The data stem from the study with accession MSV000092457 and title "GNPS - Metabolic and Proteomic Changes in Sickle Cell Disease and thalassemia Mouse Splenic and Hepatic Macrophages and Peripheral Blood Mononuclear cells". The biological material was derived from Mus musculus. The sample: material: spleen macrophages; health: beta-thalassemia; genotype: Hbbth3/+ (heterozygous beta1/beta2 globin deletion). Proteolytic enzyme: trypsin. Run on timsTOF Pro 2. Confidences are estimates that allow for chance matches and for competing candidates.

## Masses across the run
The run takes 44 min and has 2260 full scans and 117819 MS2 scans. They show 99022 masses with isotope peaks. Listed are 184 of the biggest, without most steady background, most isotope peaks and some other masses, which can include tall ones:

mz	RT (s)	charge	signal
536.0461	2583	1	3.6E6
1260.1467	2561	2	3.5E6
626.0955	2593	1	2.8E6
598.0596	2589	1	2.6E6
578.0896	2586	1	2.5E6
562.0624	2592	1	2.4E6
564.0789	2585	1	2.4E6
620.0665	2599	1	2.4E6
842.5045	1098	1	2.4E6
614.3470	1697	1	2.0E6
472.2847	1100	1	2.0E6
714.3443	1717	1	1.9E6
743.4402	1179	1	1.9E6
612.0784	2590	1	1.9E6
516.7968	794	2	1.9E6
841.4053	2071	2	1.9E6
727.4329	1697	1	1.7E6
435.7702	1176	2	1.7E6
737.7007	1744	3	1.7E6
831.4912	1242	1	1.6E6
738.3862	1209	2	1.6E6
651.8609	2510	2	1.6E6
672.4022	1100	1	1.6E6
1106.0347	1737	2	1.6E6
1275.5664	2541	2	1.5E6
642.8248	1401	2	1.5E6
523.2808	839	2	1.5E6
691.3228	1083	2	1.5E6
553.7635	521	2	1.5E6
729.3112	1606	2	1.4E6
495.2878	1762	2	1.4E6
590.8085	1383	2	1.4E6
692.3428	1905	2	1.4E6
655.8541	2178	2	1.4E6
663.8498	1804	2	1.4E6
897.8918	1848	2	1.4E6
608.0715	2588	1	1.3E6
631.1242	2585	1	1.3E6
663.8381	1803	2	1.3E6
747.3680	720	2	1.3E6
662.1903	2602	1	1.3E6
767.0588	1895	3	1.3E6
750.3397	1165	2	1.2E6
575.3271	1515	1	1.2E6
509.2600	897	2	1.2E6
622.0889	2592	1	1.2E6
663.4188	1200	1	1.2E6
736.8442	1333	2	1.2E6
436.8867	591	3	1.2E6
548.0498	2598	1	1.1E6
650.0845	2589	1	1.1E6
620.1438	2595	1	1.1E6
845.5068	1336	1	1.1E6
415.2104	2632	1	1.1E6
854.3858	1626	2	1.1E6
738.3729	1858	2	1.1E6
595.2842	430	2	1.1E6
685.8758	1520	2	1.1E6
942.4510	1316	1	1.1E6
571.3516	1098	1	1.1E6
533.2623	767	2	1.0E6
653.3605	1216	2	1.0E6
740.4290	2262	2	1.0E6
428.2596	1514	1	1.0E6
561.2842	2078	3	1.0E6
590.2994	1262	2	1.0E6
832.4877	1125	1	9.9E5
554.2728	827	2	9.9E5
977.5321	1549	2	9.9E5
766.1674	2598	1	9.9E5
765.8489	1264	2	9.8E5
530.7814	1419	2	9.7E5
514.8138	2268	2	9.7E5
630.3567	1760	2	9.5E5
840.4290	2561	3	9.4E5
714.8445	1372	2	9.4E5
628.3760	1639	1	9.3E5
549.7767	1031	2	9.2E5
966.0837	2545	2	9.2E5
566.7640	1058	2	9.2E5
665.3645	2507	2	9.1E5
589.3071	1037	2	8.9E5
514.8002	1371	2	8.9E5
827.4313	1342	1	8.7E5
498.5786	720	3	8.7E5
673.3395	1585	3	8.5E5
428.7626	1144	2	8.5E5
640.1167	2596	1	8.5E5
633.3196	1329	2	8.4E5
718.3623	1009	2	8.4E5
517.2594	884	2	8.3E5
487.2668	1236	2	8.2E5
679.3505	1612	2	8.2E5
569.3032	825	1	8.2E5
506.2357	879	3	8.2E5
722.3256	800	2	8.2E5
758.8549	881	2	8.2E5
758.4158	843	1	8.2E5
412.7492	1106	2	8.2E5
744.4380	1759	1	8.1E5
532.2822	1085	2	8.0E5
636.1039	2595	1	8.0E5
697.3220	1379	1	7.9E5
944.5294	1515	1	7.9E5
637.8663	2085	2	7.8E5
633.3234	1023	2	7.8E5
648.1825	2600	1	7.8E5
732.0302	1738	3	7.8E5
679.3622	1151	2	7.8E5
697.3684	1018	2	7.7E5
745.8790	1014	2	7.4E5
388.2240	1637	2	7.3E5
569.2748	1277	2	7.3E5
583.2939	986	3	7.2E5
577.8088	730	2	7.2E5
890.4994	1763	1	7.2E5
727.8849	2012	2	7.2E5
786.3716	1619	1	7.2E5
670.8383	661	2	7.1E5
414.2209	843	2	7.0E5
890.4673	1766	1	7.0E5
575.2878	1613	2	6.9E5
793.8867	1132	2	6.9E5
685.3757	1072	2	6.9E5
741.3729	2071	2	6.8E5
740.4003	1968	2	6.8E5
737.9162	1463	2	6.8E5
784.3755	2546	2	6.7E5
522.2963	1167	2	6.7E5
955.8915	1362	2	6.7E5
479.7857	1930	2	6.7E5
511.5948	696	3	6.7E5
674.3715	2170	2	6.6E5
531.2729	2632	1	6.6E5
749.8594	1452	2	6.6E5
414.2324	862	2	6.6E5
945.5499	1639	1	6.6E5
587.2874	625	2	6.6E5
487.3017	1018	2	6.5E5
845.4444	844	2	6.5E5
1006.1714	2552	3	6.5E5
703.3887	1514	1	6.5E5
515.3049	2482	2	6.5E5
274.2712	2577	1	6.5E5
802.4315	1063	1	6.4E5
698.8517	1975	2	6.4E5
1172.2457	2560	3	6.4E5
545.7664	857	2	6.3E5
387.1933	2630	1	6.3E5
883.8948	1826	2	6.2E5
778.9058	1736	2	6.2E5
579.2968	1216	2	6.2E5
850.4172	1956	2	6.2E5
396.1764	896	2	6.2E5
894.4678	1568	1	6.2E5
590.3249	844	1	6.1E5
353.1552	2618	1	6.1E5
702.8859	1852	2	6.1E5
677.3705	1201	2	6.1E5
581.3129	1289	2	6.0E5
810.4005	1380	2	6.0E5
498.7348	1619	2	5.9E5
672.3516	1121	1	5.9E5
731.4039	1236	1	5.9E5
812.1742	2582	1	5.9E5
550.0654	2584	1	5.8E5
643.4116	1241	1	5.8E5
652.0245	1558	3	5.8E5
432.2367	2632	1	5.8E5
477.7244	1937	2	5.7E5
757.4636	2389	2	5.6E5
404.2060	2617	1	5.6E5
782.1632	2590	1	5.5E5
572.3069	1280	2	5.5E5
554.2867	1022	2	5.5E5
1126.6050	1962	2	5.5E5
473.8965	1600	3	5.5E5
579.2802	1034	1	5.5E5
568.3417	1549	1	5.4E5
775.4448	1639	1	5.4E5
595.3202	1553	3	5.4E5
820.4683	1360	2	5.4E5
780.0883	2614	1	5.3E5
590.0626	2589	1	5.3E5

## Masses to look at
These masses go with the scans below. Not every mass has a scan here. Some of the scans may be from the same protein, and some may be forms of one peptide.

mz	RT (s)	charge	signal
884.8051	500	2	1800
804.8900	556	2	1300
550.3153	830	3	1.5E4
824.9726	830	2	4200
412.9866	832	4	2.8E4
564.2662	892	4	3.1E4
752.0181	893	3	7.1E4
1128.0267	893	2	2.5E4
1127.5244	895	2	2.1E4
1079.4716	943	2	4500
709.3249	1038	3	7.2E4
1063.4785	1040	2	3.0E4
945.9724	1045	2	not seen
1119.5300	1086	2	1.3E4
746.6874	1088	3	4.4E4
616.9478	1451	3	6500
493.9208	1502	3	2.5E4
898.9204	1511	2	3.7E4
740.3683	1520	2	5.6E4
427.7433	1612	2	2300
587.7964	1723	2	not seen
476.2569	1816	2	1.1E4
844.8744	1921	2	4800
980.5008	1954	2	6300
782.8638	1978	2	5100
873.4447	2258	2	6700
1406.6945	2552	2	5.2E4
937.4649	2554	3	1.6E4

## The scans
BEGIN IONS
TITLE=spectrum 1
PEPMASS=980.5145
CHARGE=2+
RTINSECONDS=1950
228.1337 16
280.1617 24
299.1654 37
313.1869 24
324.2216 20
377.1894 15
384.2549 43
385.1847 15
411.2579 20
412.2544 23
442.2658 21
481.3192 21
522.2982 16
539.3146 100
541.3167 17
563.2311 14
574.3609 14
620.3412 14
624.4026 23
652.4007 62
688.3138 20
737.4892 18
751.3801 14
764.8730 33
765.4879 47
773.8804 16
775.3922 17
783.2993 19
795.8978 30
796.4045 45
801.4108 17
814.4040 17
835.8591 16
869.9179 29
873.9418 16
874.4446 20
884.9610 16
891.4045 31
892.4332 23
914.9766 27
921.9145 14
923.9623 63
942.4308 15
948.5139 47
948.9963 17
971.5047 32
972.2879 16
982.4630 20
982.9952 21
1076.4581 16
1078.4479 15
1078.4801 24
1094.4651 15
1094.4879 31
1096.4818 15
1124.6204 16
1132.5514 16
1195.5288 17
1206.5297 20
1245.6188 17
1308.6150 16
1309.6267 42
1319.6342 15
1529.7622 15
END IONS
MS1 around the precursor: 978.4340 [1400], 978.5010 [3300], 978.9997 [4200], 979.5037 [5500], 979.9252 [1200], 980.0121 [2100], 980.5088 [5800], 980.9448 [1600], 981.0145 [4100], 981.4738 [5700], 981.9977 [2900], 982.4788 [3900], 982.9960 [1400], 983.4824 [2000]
Peptide call: IPLSQLLTSDNM(+15.99)TINQR
Match confidence: probable
Close rivals: none close
Annotated peaks:
539.3146 b5
923.9623 y16^2
652.4007 b6
948.5139 p-64^2
765.4879 b7
971.5047 p-18^2
1094.4879 y9
914.9766 y16-18^2
624.4026 a6
892.4332 y7
442.2658 LSQL internal
411.2579 b4
737.4892 a7
775.3922 y13^2
1195.5288 y10
1308.6150 y11
522.2982 b5-17
1076.4581 y9-18

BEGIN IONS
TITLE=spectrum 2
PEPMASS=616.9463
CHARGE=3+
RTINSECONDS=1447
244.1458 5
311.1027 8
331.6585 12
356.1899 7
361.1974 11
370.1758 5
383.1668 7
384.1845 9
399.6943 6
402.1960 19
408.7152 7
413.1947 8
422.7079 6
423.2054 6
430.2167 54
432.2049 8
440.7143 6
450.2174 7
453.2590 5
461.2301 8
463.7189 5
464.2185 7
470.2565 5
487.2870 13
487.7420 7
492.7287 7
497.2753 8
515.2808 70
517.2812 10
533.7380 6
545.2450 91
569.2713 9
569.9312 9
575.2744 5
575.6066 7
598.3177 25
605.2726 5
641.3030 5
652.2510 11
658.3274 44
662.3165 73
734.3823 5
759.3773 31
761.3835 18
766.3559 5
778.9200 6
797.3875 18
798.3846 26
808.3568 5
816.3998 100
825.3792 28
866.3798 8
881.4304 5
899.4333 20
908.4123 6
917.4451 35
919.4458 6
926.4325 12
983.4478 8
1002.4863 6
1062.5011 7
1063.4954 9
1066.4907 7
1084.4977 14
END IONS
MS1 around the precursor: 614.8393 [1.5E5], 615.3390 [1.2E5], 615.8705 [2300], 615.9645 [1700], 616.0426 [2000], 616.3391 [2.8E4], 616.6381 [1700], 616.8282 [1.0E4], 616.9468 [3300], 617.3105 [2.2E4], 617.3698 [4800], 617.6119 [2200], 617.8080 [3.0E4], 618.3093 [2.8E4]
Peptide call: KGTDIM(+15.99)YTGTLDC(+57.02)W(+15.99)R
Match confidence: possible
Close rivals: none close
Annotated peaks:
662.3165 b6
515.2808 b5
825.3792 b7
598.3177 b6-64
402.1960 b4
761.3835 b7-64
797.3875 a7
1084.4977 b10
487.2870 a5
926.4325 b8
331.6585 b6^2
652.2510 y4
384.1845 b4-18
866.3798 y6
983.4478 b9
497.2753 b5-18
413.1947 b7^2
383.1668 y5^2
1066.4907 b10-18
908.4123 b8-18
919.4458 b9-64
533.7380 b10-18^2
808.3568 b7-17
463.7189 b8^2

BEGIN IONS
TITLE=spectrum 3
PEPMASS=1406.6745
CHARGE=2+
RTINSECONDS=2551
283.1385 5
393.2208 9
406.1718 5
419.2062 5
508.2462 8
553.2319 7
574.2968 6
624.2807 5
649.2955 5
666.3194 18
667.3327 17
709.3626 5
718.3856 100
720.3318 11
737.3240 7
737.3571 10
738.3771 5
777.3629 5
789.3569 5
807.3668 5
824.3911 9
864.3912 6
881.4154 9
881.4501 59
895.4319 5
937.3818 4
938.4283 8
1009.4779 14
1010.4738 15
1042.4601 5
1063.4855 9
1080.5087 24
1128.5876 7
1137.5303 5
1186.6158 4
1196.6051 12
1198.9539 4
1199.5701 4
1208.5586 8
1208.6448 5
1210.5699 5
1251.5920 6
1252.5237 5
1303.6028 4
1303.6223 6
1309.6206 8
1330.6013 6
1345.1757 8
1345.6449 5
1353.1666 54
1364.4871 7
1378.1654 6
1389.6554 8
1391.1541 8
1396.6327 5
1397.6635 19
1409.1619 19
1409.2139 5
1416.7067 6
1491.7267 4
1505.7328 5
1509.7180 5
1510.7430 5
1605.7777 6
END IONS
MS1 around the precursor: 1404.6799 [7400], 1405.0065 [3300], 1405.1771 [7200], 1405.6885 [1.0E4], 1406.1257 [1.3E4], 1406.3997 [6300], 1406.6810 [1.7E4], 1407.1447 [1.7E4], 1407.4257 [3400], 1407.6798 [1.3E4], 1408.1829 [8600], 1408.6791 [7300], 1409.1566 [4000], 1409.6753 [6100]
Peptide call: unidentified

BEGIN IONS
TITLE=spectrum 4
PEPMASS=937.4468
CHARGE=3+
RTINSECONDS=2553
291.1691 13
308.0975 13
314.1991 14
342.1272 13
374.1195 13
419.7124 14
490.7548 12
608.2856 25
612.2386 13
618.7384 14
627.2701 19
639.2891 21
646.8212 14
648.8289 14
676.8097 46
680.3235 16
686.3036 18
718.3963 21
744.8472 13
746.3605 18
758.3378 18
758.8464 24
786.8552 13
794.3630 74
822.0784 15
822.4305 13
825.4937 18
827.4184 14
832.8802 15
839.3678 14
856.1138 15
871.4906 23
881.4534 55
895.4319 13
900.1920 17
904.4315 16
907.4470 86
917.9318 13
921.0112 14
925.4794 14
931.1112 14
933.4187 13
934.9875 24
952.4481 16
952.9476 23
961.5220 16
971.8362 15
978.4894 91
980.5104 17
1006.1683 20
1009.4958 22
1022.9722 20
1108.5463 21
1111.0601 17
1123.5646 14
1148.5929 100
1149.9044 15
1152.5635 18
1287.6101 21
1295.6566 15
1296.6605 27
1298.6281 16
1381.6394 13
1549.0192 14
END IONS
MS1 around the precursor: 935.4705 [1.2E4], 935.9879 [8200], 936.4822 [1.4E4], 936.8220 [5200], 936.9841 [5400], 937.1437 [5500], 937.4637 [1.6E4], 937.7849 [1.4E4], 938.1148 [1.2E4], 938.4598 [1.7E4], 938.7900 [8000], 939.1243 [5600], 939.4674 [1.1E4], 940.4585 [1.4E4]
Peptide call: VC(+57.02)EHLNLLEEDYFGLALWDSATSK
Match confidence: probable
Close rivals: none close
Annotated peaks:
1148.5929 y11
978.4894 y9
907.4470 y8
794.3630 y7
676.8097 b11^2
608.2856 y6
758.8464 b12^2 iso1
952.9476 b16^2 iso1
639.2891 b5
1108.5463 b9
758.3378 b12^2
952.4481 b16^2
1295.6566 y12
374.1195 EED internal

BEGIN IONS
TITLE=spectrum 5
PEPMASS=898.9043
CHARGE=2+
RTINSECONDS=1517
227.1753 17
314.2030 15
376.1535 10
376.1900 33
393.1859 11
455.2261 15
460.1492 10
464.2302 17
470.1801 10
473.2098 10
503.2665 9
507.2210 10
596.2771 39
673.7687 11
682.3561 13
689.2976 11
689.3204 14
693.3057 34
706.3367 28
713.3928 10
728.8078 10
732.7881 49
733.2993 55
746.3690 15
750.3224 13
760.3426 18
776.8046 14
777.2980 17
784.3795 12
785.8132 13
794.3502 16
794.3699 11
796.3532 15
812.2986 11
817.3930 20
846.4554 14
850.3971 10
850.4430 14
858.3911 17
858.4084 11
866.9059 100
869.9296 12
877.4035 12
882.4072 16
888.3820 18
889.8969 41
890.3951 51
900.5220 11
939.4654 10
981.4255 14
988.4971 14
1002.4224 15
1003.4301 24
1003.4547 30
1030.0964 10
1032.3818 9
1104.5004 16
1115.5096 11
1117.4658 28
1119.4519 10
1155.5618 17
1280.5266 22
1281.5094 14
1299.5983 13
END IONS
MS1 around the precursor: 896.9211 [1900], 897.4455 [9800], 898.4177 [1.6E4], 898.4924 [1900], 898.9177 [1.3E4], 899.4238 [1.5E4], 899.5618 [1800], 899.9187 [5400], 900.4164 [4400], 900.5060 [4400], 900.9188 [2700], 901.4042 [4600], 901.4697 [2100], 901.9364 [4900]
Peptide call: C(+39.99)LELGHTGEAGPQAM(+15.99)AR
Match confidence: possible
Close rivals: none close
Annotated peaks:
866.9059 p-64^2
890.3951 p-17^2
889.8969 p-18^2
693.3057 b6
1003.4547 y10
706.3367 y14^2
817.3930 y8
464.2302 y4
794.3502 b7
1104.5004 y11
746.3690 y7
682.3561 y7-64
393.1859 y3

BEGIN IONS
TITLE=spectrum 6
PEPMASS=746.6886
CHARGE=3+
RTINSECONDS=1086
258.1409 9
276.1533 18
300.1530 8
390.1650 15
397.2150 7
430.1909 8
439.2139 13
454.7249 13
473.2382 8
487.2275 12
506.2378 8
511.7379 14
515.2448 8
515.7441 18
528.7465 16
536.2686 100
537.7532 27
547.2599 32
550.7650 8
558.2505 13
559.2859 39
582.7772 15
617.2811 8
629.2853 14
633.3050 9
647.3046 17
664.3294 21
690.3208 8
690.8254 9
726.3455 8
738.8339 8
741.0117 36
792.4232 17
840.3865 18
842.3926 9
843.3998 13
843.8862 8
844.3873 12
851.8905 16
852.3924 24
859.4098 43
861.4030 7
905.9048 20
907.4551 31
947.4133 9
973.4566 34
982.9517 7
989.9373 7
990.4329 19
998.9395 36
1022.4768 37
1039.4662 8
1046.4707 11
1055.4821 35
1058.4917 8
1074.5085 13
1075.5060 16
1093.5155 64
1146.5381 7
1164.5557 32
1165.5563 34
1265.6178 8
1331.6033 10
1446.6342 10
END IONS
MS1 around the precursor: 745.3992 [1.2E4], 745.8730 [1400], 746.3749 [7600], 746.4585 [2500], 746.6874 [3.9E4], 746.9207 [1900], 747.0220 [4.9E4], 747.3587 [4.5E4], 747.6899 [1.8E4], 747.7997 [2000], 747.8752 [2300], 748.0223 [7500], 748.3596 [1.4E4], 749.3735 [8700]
Peptide call: KLGEMWNNTAADDKQPYEK
Match confidence: confident
Close rivals: none close
Annotated peaks:
536.2686 y4
1093.5155 y9
859.4098 b7
559.2859 b5
1022.4768 y8
741.0117 p-17^3
998.9395 y17^2
1055.4821 y18^2
973.4566 b8
1165.5563 y10 iso1
547.2599 y9^2
1164.5557 y10
907.4551 y7
537.7532 b9^2
852.3924 b15^2 iso1
664.3294 y5
905.9048 y15^2
990.4329 y17-17^2
276.1533 y2
840.3865 y14^2
647.3046 y5-17
792.4232 y6
1075.5060 y9-18
528.7465 b9-18^2
851.8905 b15^2
390.1650 PYE internal
582.7772 y10^2
511.7379 y8^2
1074.5085 b9
439.2139 y3
487.2275 b8^2
1046.4707 b18^2
1331.6033 b12
1446.6342 b13
690.8254 y12^2 iso1
842.3926 b7-17
258.1409 y2-18
633.3050 y11^2
738.8339 y13-17^2
430.1909 ADDK internal
690.3208 y12^2
1265.6178 y11
300.1530 LGE internal
1146.5381 y10-18
989.9373 y17-18^2

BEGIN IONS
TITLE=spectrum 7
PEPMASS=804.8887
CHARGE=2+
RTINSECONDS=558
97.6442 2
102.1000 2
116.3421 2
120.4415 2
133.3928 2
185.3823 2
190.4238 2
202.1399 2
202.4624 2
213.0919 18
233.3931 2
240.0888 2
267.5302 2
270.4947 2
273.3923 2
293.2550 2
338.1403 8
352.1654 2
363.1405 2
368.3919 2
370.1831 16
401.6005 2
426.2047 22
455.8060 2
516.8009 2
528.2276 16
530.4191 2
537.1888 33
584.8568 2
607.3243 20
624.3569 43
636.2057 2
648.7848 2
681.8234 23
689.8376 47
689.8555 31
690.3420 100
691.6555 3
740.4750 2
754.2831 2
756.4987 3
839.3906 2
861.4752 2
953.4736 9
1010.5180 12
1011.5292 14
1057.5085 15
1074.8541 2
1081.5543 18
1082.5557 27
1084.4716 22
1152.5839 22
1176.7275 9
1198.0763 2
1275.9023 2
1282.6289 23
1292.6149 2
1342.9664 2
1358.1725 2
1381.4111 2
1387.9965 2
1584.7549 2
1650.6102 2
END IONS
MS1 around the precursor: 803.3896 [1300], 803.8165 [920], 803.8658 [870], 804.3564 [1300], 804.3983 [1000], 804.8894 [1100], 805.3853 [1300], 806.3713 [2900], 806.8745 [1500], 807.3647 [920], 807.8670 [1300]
Peptide call: TEPEAAGSNQVHNVR
Match confidence: confident
Close rivals: none close
Annotated peaks:
689.8376 y13^2
624.3569 y5
1152.5839 y11
1084.4716 b11
607.3243 y5-17
1081.5543 y10
528.2276 b5
1011.5292 y9 iso1
1010.5180 y9
953.4736 y8

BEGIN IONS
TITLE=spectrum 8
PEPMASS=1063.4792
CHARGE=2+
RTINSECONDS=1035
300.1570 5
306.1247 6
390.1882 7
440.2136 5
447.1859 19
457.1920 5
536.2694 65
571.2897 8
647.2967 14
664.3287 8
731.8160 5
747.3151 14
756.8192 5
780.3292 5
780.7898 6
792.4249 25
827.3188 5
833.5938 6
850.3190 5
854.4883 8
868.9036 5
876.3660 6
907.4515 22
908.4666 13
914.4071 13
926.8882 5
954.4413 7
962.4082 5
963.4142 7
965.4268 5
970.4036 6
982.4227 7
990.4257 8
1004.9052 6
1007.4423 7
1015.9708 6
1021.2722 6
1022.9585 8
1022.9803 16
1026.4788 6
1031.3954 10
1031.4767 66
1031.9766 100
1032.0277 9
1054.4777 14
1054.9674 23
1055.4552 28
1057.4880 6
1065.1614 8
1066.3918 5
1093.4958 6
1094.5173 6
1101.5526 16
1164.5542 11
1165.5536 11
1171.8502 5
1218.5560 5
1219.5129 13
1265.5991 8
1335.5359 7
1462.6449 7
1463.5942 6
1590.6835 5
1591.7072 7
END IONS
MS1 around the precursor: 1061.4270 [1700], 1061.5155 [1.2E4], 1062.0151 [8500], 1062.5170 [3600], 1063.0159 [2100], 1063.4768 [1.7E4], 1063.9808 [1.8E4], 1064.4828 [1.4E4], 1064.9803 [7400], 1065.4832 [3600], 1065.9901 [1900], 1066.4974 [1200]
Against scan 6, the neutral mass is about 112.10 Da lighter. Recurring here: scan 6's y4, y5, y6, y7, y10 and y11. Moved by the same mass, divided by the ion's charge: that scan's b5 to 447.1859 (b4 here), b7 to 747.3151 (b6 here), b9 to 962.4082 (b8 here), b12 to 1219.5129 (b11 here), b18^2 to 990.4257 (b17^2 here).
Peptide call: LGEM(+15.99)WNNTAADDKQPYEK
Match confidence: confident
Close rivals: none close
Annotated peaks:
1031.9766 p-64^2 iso1
1031.4767 p-64^2
536.2694 y4
792.4249 y6
1054.9674 p-17^2
907.4515 y7
447.1859 b4
747.3151 b6
647.2967 y5-17
1054.4777 p-18^2
1219.5129 b11
1165.5536 y10 iso1
1164.5542 y10
990.4257 b17^2
664.3287 y5
1265.5991 y11
1462.6449 b13
1590.6835 b14
300.1570 b3
731.8160 b13^2
962.4082 b8

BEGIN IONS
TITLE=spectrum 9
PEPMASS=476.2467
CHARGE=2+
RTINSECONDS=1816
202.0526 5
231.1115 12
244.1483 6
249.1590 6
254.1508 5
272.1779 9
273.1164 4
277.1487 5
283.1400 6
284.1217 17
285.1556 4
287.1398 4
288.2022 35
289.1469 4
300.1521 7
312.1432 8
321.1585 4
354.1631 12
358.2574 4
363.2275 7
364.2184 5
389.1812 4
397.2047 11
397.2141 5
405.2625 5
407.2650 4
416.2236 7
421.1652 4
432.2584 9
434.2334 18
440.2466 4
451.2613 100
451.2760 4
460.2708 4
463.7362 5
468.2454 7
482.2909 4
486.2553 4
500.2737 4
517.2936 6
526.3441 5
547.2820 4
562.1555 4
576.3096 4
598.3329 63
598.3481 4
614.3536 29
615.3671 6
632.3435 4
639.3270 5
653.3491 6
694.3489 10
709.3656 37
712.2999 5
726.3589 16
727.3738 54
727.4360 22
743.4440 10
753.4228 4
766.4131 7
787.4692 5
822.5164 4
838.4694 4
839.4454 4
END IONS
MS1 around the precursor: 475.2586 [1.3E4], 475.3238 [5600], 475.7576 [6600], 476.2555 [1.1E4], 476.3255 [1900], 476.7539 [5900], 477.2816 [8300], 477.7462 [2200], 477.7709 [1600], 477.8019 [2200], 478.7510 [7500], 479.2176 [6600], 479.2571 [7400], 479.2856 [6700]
Peptide call: (-18.01)-ELEFYLR
Match confidence: possible
Close rivals: none close
Annotated peaks:
451.2613 y3
598.3329 y4
727.3738 y5
709.3656 y5-18
288.2022 y2
434.2334 y3-17
354.1631 b3

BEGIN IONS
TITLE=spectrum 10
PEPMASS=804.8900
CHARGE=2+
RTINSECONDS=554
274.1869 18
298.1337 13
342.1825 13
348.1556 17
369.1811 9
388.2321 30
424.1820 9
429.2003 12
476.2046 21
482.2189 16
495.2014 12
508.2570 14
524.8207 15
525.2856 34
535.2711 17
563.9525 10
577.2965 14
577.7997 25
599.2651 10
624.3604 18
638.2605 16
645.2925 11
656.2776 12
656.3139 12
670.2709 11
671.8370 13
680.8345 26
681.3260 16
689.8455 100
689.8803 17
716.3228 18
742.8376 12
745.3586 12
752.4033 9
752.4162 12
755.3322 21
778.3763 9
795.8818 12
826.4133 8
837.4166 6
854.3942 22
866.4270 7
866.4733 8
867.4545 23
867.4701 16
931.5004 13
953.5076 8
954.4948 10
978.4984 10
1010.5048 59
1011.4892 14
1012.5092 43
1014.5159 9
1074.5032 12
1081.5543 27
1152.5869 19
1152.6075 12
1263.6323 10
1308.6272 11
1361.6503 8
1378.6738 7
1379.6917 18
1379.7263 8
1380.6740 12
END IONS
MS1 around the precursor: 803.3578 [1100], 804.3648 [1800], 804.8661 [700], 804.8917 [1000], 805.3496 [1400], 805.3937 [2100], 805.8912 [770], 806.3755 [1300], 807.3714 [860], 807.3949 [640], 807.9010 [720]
Same precursor as scan 7 and at about the same time. Shared peaks include that scan's y5, y9, y10, y11 and y13^2.
Peptide call: TEPEAAGSNQVHNVR
Match confidence: confident
Close rivals: none close
Annotated peaks:
689.8455 y13^2
1010.5048 y9
525.2856 y4
388.2321 y3
1081.5543 y10
680.8345 y13-18^2
1152.5869 y11
274.1869 y2
624.3604 y5
681.3260 y13-17^2
508.2570 y4-17
656.2776 b7
745.3586 y14-18^2
752.4162 y6
795.8818 p-18^2
599.2651 b6
1263.6323 y12-18
953.5076 y8
1361.6503 y13-17
866.4733 y7
1378.6738 y13

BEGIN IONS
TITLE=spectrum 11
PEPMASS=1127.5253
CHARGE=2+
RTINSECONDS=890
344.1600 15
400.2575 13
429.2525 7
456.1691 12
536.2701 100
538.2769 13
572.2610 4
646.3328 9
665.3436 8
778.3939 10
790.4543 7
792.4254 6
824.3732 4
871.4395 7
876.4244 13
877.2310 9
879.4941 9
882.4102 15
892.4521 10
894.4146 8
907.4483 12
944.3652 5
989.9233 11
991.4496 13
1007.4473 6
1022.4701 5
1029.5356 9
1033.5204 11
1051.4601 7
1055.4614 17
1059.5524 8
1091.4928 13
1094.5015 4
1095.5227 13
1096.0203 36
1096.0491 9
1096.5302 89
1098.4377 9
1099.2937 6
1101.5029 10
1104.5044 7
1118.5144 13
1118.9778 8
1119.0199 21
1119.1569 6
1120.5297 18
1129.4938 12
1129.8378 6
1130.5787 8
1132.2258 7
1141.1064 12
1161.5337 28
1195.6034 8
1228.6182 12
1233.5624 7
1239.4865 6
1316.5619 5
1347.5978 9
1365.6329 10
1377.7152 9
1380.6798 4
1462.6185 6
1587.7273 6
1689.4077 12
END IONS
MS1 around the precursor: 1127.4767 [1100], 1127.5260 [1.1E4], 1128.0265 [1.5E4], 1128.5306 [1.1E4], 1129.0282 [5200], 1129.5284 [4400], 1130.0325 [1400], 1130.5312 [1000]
Relative to scan 6, this peptide measures about 15.99 Da heavier. The peaks in common include that scan's y4, y6, y7 and y8. Shifted by that mass: scan 6's b12 to 1347.5978, b13 to 1462.6185.
Peptide call: KLGEM(+15.99)WNNTAADDKQPYEK
Match confidence: probable
Close rivals: none close
Annotated peaks:
536.2701 y4
1161.5337 b10
1119.0199 p-17^2
1095.5227 p-64^2
1118.5144 p-18^2
907.4483 y7
1347.5978 b12
792.4254 y6
1462.6185 b13
1022.4701 y8
572.2610 b10-18^2

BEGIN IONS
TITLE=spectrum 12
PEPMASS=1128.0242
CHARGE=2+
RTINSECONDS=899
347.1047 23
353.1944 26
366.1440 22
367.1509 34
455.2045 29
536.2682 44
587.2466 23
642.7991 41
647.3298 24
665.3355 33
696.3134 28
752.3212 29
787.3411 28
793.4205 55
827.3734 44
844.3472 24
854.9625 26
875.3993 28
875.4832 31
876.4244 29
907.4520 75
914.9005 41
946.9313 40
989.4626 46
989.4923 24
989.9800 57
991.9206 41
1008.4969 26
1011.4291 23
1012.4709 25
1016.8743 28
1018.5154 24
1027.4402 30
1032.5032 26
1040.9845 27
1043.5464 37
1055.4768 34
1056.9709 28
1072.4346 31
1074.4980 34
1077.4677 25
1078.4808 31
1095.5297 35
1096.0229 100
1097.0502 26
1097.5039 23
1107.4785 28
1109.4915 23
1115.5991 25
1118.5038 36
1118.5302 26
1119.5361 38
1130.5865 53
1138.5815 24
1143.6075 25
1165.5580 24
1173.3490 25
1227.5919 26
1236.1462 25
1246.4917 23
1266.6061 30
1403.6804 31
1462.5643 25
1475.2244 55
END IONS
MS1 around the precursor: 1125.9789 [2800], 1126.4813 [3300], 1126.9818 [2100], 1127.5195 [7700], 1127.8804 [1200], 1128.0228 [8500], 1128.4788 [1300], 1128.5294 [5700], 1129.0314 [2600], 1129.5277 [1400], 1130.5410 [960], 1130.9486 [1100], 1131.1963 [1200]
Peptide call: not identified

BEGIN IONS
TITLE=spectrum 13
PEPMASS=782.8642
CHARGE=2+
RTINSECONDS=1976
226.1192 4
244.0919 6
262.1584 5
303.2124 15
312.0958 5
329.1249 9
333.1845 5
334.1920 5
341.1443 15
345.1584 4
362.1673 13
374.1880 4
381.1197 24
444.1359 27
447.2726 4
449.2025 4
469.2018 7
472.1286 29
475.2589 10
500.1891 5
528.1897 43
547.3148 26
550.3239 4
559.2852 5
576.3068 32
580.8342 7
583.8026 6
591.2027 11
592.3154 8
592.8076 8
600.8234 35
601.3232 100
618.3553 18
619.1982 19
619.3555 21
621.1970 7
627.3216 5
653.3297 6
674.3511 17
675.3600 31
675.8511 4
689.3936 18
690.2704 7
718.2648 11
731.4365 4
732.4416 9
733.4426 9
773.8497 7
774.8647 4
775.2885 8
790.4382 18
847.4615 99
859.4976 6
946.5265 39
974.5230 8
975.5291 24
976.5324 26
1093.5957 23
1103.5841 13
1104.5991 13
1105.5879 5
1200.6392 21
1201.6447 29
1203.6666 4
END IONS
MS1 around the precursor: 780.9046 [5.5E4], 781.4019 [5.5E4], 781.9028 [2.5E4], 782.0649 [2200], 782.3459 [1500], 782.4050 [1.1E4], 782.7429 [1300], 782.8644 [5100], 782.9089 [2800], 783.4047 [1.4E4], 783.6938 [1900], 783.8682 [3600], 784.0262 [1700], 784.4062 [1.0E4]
Peptide call: C(+39.99)PAC(+57.02)FVGTITGDKR
Match confidence: likely
Close rivals: none close
Annotated peaks:
847.4615 y8
946.5265 y9
576.3068 y5
472.1286 b4
444.1359 a4
1093.5957 y10
619.1982 b5
790.4382 y7
689.3936 y6
303.2124 y2
591.2027 a5
718.2648 b6
475.2589 y4
329.1249 PAC(+57.02) internal
775.2885 b7
690.2704 a6
773.8497 p-18^2
312.0958 b3
627.3216 y11^2
559.2852 y5-17

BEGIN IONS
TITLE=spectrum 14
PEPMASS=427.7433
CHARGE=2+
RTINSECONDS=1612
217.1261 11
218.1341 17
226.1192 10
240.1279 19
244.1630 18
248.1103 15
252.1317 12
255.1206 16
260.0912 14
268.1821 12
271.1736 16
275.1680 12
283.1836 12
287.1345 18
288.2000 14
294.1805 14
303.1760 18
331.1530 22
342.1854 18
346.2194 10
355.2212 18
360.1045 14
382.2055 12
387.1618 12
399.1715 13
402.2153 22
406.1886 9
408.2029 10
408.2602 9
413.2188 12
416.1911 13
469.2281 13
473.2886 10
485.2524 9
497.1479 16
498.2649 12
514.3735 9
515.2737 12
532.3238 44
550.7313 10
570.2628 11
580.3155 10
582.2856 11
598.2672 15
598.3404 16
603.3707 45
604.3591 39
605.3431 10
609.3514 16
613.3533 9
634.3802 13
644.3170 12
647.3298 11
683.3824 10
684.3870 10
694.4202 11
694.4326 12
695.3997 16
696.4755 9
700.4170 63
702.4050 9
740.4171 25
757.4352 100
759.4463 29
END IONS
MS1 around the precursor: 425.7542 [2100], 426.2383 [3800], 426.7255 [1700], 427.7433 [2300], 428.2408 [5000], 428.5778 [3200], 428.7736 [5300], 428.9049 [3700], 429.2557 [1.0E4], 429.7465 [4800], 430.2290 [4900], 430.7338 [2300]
Peptide call: PGPALMLR
Match confidence: probable
Close rivals: none close
Annotated peaks:
757.4352 y7
700.4170 y6
603.3707 y5
532.3238 y4
740.4171 y7-17
402.2153 y3-17
271.1736 y2-17
288.2000 y2
252.1317 b3
413.2188 PALM internal
683.3824 y6-17
226.1192 GPA internal

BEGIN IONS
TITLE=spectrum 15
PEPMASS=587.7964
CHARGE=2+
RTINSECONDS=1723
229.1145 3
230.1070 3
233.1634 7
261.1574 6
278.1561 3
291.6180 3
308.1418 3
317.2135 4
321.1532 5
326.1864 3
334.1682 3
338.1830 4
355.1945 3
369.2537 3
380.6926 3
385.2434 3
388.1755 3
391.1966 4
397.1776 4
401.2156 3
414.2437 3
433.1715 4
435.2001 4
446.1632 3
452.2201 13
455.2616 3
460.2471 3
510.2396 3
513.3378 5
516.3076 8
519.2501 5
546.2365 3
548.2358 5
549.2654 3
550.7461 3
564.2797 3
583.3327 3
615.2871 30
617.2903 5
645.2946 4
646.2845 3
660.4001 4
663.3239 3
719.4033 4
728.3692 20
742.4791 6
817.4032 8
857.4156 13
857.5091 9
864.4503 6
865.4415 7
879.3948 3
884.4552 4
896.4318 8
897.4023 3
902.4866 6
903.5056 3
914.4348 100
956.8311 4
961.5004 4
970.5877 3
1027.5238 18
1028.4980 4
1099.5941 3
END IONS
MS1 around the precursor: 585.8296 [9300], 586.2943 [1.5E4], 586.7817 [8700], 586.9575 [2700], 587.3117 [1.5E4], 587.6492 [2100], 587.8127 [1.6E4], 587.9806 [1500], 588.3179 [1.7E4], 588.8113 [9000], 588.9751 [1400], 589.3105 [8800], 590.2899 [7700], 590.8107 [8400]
Peptide call: FLGELYNYR
Match confidence: confident
Close rivals: none close
Annotated peaks:
914.4348 y7
615.2871 y4
728.3692 y5
1027.5238 y8
857.4156 y6
452.2201 y3
896.4318 y7-18
233.1634 a2
261.1574 b2
321.1532 y2-17
338.1830 y2
435.2001 y3-17
391.1966 LYN internal
897.4023 y7-17
308.1418 y4^2

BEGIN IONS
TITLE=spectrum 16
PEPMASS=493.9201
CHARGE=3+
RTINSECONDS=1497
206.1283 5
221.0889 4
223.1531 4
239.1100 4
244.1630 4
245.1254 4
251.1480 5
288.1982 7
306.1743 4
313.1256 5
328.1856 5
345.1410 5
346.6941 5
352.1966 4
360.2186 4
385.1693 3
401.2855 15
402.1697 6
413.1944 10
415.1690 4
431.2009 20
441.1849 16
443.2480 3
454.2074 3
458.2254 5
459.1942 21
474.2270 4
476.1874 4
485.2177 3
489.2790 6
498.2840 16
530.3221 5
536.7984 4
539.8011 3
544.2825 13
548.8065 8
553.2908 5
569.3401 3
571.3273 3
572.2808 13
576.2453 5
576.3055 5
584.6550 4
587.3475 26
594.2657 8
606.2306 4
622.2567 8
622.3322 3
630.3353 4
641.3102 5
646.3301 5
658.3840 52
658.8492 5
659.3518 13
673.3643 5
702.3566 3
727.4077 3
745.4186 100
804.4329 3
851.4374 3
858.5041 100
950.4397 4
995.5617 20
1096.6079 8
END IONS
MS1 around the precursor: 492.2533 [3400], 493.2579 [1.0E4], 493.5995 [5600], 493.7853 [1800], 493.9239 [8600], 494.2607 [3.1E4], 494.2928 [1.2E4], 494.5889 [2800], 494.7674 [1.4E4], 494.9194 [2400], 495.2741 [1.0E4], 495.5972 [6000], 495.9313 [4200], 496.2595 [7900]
Peptide call: YGYTHLSAGELLR
Match confidence: confident
Close rivals: none close
Annotated peaks:
858.5041 y8
745.4186 y7
658.3840 y6
587.3475 y5
459.1942 GYTH internal
995.5617 y9
498.2840 y9^2
401.2855 y3
548.8065 y10^2
622.2567 b5
1096.6079 y10
594.2657 a5
288.1982 y2
489.2790 y9-18^2
530.3221 y4
658.8492 y12^2
345.1410 SAGE internal
251.1480 HL internal
223.1531 HL-28 internal
352.1966 THL internal
221.0889 b2
630.3353 y11^2
950.4397 b9
727.4077 y7-18
539.8011 y10-18^2
569.3401 y5-18

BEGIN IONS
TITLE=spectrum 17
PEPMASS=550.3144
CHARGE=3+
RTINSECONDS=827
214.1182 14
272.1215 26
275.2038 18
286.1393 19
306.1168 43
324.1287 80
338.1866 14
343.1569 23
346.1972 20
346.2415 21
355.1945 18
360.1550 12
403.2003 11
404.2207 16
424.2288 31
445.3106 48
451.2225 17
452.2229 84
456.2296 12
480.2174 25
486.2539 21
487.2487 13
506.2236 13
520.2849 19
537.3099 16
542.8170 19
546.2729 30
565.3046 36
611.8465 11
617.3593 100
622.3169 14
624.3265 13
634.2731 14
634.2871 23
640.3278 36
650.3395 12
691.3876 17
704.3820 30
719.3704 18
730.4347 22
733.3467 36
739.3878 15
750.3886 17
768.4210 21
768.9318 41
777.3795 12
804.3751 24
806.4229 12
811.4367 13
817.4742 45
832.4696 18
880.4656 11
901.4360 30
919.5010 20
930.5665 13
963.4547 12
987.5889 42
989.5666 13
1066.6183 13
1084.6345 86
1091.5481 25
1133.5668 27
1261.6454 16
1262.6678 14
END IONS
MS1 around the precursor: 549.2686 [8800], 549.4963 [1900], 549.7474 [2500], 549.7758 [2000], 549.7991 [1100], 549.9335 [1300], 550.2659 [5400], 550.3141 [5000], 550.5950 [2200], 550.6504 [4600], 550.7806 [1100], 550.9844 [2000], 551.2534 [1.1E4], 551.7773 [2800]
Peptide call: IKGEHPGLSIGDVAKK
Match confidence: confident
Close rivals: none close
Annotated peaks:
617.3593 y6
1084.6345 y11
452.2229 KGEH internal
324.1287 GEH internal
445.3106 y4
817.4742 y8
306.1168 GEH-18 internal
987.5889 y10
565.3046 b5
704.3820 y14^2
272.1215 GDV internal
343.1569 GDVA internal
730.4347 y7
346.2415 y3
768.4210 y15^2
919.5010 b9
286.1393 IGD internal
542.8170 y11^2
719.3704 b7
275.2038 y2
355.1945 PGLS internal
832.4696 b8
691.3876 a7
537.3099 a5
930.5665 y9
1066.6183 y11-18

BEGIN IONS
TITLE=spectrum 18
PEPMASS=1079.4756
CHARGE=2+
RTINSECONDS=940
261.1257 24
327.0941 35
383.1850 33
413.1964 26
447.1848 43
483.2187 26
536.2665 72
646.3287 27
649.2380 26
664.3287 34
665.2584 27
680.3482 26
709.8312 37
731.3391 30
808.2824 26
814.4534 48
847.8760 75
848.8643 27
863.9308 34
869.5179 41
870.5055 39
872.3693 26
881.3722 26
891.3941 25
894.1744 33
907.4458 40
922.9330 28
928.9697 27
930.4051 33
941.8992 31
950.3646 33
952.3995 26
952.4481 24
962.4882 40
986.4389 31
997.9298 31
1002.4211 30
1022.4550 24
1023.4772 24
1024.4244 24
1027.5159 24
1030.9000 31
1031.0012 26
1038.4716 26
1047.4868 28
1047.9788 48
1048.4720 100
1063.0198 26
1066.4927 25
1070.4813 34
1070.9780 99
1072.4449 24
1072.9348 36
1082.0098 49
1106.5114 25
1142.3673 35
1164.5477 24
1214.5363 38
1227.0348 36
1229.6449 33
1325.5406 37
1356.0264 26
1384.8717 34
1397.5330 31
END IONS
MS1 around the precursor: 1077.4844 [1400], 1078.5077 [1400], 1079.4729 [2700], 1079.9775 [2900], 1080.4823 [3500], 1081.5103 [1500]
Peptide call: LGEM(+15.99)W(+31.99)NNTAADDKQPYEK
Match confidence: possible
Close rivals: none close
Annotated peaks:
847.8760 y14-17^2
536.2665 y4
447.1848 b4
907.4458 y7
1070.4813 p-18^2
664.3287 y5
941.8992 b16^2
665.2584 b5
1164.5477 y10

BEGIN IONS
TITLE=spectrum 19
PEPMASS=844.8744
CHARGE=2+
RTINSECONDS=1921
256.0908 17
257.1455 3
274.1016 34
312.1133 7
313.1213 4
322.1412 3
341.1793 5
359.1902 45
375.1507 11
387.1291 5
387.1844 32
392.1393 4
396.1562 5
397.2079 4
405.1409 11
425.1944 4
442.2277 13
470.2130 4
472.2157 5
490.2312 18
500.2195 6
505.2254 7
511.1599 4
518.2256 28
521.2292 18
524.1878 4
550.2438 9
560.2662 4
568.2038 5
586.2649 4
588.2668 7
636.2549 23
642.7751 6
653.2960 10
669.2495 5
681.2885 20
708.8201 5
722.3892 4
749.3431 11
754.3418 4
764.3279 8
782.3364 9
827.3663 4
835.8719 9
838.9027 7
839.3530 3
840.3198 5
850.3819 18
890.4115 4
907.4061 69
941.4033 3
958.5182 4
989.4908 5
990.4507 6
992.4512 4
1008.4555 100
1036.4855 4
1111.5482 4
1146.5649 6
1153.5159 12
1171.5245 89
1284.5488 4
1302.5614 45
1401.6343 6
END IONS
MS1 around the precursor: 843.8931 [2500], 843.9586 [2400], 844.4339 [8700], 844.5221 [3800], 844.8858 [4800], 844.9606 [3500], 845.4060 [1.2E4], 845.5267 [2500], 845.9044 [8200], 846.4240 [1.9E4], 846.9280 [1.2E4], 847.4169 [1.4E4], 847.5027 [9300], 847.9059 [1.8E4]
Peptide call: GTDIMYTGTLDC(+57.02)WR
Match confidence: confident
Close rivals: none close
Annotated peaks:
1008.4555 y8
1171.5245 y9
907.4061 y7
1302.5614 y10
359.1902 a4
274.1016 b3
387.1844 b4
518.2256 b5
636.2549 y4
681.2885 b6
850.3819 y6
521.2292 y3
490.2312 a5
256.0908 b3-18
1153.5159 y9-18
749.3431 y5
653.2960 a6
782.3364 b7
835.8719 p-18^2
764.3279 b7-18
500.2195 b5-18
990.4507 y8-18
642.7751 y10-18^2
396.1562 MYT internal
586.2649 y9^2
1284.5488 y10-18
754.3418 a7
322.1412 YTG internal
839.3530 b8

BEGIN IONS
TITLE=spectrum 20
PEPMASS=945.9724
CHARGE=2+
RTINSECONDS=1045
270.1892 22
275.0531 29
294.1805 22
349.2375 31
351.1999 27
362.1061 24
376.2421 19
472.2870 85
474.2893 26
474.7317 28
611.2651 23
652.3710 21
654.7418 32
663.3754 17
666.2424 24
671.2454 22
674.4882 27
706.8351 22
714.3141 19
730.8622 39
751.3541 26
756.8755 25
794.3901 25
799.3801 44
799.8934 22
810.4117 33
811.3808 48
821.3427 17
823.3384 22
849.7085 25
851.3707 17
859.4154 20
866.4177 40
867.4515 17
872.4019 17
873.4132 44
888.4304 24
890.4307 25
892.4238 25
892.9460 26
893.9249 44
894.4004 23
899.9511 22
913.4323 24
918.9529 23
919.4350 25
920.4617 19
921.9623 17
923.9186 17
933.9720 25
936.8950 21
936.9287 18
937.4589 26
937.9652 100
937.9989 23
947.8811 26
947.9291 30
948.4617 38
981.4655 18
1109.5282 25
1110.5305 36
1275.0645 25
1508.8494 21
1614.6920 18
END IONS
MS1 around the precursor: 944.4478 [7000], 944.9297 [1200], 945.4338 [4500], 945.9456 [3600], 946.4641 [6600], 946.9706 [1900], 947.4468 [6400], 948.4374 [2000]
Peptide call: IRPGEQEHYESTIGFK
Match confidence: probable
Close rivals: none close
Annotated peaks:
811.3808 y14^2
799.3801 b14^2
1110.5305 b9
810.4117 b7
349.2375 b3-18
351.1999 y3
937.4589 p-17^2
270.1892 b2
294.1805 y2
652.3710 y6

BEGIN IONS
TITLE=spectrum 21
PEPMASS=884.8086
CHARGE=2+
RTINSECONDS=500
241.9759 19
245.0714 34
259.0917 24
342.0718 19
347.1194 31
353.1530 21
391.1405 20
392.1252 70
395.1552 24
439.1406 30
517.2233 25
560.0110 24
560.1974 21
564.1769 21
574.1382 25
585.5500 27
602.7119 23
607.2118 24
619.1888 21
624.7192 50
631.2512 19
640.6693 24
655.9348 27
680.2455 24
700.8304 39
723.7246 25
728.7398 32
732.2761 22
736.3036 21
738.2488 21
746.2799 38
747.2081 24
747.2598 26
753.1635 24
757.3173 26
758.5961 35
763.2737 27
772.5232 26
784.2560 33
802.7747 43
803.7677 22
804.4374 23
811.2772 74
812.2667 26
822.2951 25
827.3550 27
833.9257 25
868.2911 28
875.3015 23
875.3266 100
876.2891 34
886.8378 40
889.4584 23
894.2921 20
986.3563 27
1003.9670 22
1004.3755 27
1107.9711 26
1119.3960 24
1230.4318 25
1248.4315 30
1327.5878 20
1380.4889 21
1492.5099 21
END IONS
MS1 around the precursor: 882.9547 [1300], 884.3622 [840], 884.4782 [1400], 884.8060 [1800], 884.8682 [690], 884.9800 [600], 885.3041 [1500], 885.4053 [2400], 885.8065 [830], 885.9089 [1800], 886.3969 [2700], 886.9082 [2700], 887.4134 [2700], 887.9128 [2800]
Peptide call: KEEEDDEEDEEDEE
Match confidence: confident
Close rivals: none close
Annotated peaks:
875.3266 b7
811.2772 b13^2
392.1252 y3
624.7192 b10^2
802.7747 b13-17^2
746.2799 b6
876.2891 p-17^2
1248.4315 b10
1004.3755 b8
986.3563 b8-18
1230.4318 b10-18
1119.3960 b9
680.2455 b11-18^2
259.0917 y2-18
560.1974 b9^2
738.2488 b12-17^2
1492.5099 b12
894.2921 y7
631.2512 b5

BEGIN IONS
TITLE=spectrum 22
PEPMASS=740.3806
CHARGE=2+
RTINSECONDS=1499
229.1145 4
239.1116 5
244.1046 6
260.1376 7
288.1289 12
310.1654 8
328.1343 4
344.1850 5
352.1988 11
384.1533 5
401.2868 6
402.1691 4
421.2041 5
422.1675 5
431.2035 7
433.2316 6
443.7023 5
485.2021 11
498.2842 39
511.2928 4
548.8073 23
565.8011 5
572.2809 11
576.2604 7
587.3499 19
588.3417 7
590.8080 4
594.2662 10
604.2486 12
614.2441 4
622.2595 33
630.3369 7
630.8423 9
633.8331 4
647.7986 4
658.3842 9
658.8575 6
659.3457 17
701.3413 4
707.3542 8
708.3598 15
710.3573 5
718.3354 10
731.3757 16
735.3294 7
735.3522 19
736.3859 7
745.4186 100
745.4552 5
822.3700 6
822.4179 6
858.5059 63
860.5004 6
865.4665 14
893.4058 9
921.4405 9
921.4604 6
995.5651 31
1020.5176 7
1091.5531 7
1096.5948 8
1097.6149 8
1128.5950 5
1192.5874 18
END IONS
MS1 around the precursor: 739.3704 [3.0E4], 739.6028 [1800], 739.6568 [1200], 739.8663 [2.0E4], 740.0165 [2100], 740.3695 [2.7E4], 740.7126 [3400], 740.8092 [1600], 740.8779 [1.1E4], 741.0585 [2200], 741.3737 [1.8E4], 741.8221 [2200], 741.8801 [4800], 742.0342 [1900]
Same neutral mass as scan 16, at another charge and at about the same time. Recurring here: that scan's y7, y8, y9, y9^2, y10, y10^2, y11^2 and y12^2.
Peptide call: YGYTHLSAGELLR
Match confidence: confident
Close rivals: none close
Annotated peaks:
745.4186 y7
858.5059 y8
498.2842 y9^2
622.2595 b5
995.5651 y9
548.8073 y10^2
587.3499 y5
735.3522 b6
731.3757 p-18^2
604.2486 b5-18
352.1988 THL internal
485.2021 b4
594.2662 a5
630.8423 y11^2 iso1
893.4058 b8
658.3842 y6
1096.5948 y10
707.3542 a6
630.3369 y11^2
658.8575 y12^2
822.3700 b7
401.2868 y3
384.1533 b3
239.1116 TH internal

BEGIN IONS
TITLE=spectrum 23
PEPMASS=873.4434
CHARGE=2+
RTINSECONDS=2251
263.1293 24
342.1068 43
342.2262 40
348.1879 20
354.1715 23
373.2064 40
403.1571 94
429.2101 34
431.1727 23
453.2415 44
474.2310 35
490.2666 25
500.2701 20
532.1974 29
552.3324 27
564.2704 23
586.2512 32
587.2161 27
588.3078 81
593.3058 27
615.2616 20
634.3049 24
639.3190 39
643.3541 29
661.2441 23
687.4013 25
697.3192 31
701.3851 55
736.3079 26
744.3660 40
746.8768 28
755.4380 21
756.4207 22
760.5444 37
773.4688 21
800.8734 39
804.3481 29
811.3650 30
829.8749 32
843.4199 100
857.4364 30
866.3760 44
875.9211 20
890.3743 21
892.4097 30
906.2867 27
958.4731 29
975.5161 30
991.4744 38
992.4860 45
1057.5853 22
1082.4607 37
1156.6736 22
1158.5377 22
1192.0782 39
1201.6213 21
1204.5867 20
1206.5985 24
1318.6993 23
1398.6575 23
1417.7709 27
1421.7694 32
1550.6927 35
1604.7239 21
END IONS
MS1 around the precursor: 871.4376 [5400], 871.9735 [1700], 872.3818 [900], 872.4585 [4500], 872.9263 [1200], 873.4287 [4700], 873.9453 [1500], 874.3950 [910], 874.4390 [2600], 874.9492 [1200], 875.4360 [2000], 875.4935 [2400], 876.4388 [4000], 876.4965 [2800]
Peptide call: LEWLTLM(+15.99)PDAANLDK
Match confidence: probable
Close rivals: none close
Annotated peaks:
843.4199 y8
429.2101 b3
643.3541 b5
756.4207 b6
1204.5867 y11

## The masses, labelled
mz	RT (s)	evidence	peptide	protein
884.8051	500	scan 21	KEEEDDEEDEEDEE	Hmgb1
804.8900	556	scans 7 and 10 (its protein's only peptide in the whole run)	TEPEAAGSNQVHNVR	Rasal3 (rests on one peptide)
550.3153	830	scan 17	IKGEHPGLSIGDVAKK	Hmgb1
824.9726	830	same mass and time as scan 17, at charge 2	IKGEHPGLSIGDVAKK	Hmgb1
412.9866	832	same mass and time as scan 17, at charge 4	IKGEHPGLSIGDVAKK	Hmgb1
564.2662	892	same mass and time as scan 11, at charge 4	KLGEM(+15.99)WNNTAADDKQPYEK	Hmgb1
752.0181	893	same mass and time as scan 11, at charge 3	KLGEM(+15.99)WNNTAADDKQPYEK	Hmgb1
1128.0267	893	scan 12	unknown	-
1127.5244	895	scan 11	KLGEM(+15.99)WNNTAADDKQPYEK	Hmgb1
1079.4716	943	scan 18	LGEM(+15.99)W(+31.99)NNTAADDKQPYEK (only a guess)	Hmgb1, if the peptide is right
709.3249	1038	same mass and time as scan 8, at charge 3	LGEM(+15.99)WNNTAADDKQPYEK	Hmgb1
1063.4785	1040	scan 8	LGEM(+15.99)WNNTAADDKQPYEK	Hmgb1
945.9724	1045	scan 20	IRPGEQEHYESTIGFK	Epb41
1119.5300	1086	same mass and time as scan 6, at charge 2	KLGEMWNNTAADDKQPYEK	Hmgb1
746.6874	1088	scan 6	KLGEMWNNTAADDKQPYEK	Hmgb1
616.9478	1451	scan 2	KGTDIM(+15.99)YTGTLDC(+57.02)W(+15.99)R (uncertain)	Slc25a5, if the peptide is right
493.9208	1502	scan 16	YGYTHLSAGELLR	Cmpk1
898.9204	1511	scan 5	C(+39.99)LELGHTGEAGPQAM(+15.99)AR (only a guess)	Pfas, if the peptide is right
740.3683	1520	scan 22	YGYTHLSAGELLR	Cmpk1
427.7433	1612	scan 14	PGPALMLR	Pfas
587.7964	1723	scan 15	FLGELYNYR	Upf2
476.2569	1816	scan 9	(-18.01)-ELEFYLR (uncertain)	Rps8, if the peptide is right
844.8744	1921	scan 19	GTDIMYTGTLDC(+57.02)WR	Slc25a5
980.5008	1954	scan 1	IPLSQLLTSDNM(+15.99)TINQR	Esyt2
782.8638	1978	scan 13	C(+39.99)PAC(+57.02)FVGTITGDKR (uncertain)	Pfas, if the peptide is right
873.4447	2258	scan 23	LEWLTLM(+15.99)PDAANLDK	Esyt2
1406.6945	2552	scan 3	unknown	-
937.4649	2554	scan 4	VC(+57.02)EHLNLLEEDYFGLALWDSATSK	Epb41

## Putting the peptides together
- Scans 1 and 23: 2 peptides of Extended synaptotagmin-2 (Esyt2, Q3TZZ7). These scans cover residues 427-441 and 542-558 of its 845 residues.
- Scans 4 and 20: 2 peptides of Protein 4.1 (Epb41, P48193). These scans cover residues 240-263 and 452-467 of its 858 residues.
- Scans 6, 8, 11, 17 and 21: 4 peptides of High mobility group protein B1 (Hmgb1, P63158). These scans cover residues 113-146 and 185-198 of its 215 residues. Scan 18 may belong here too.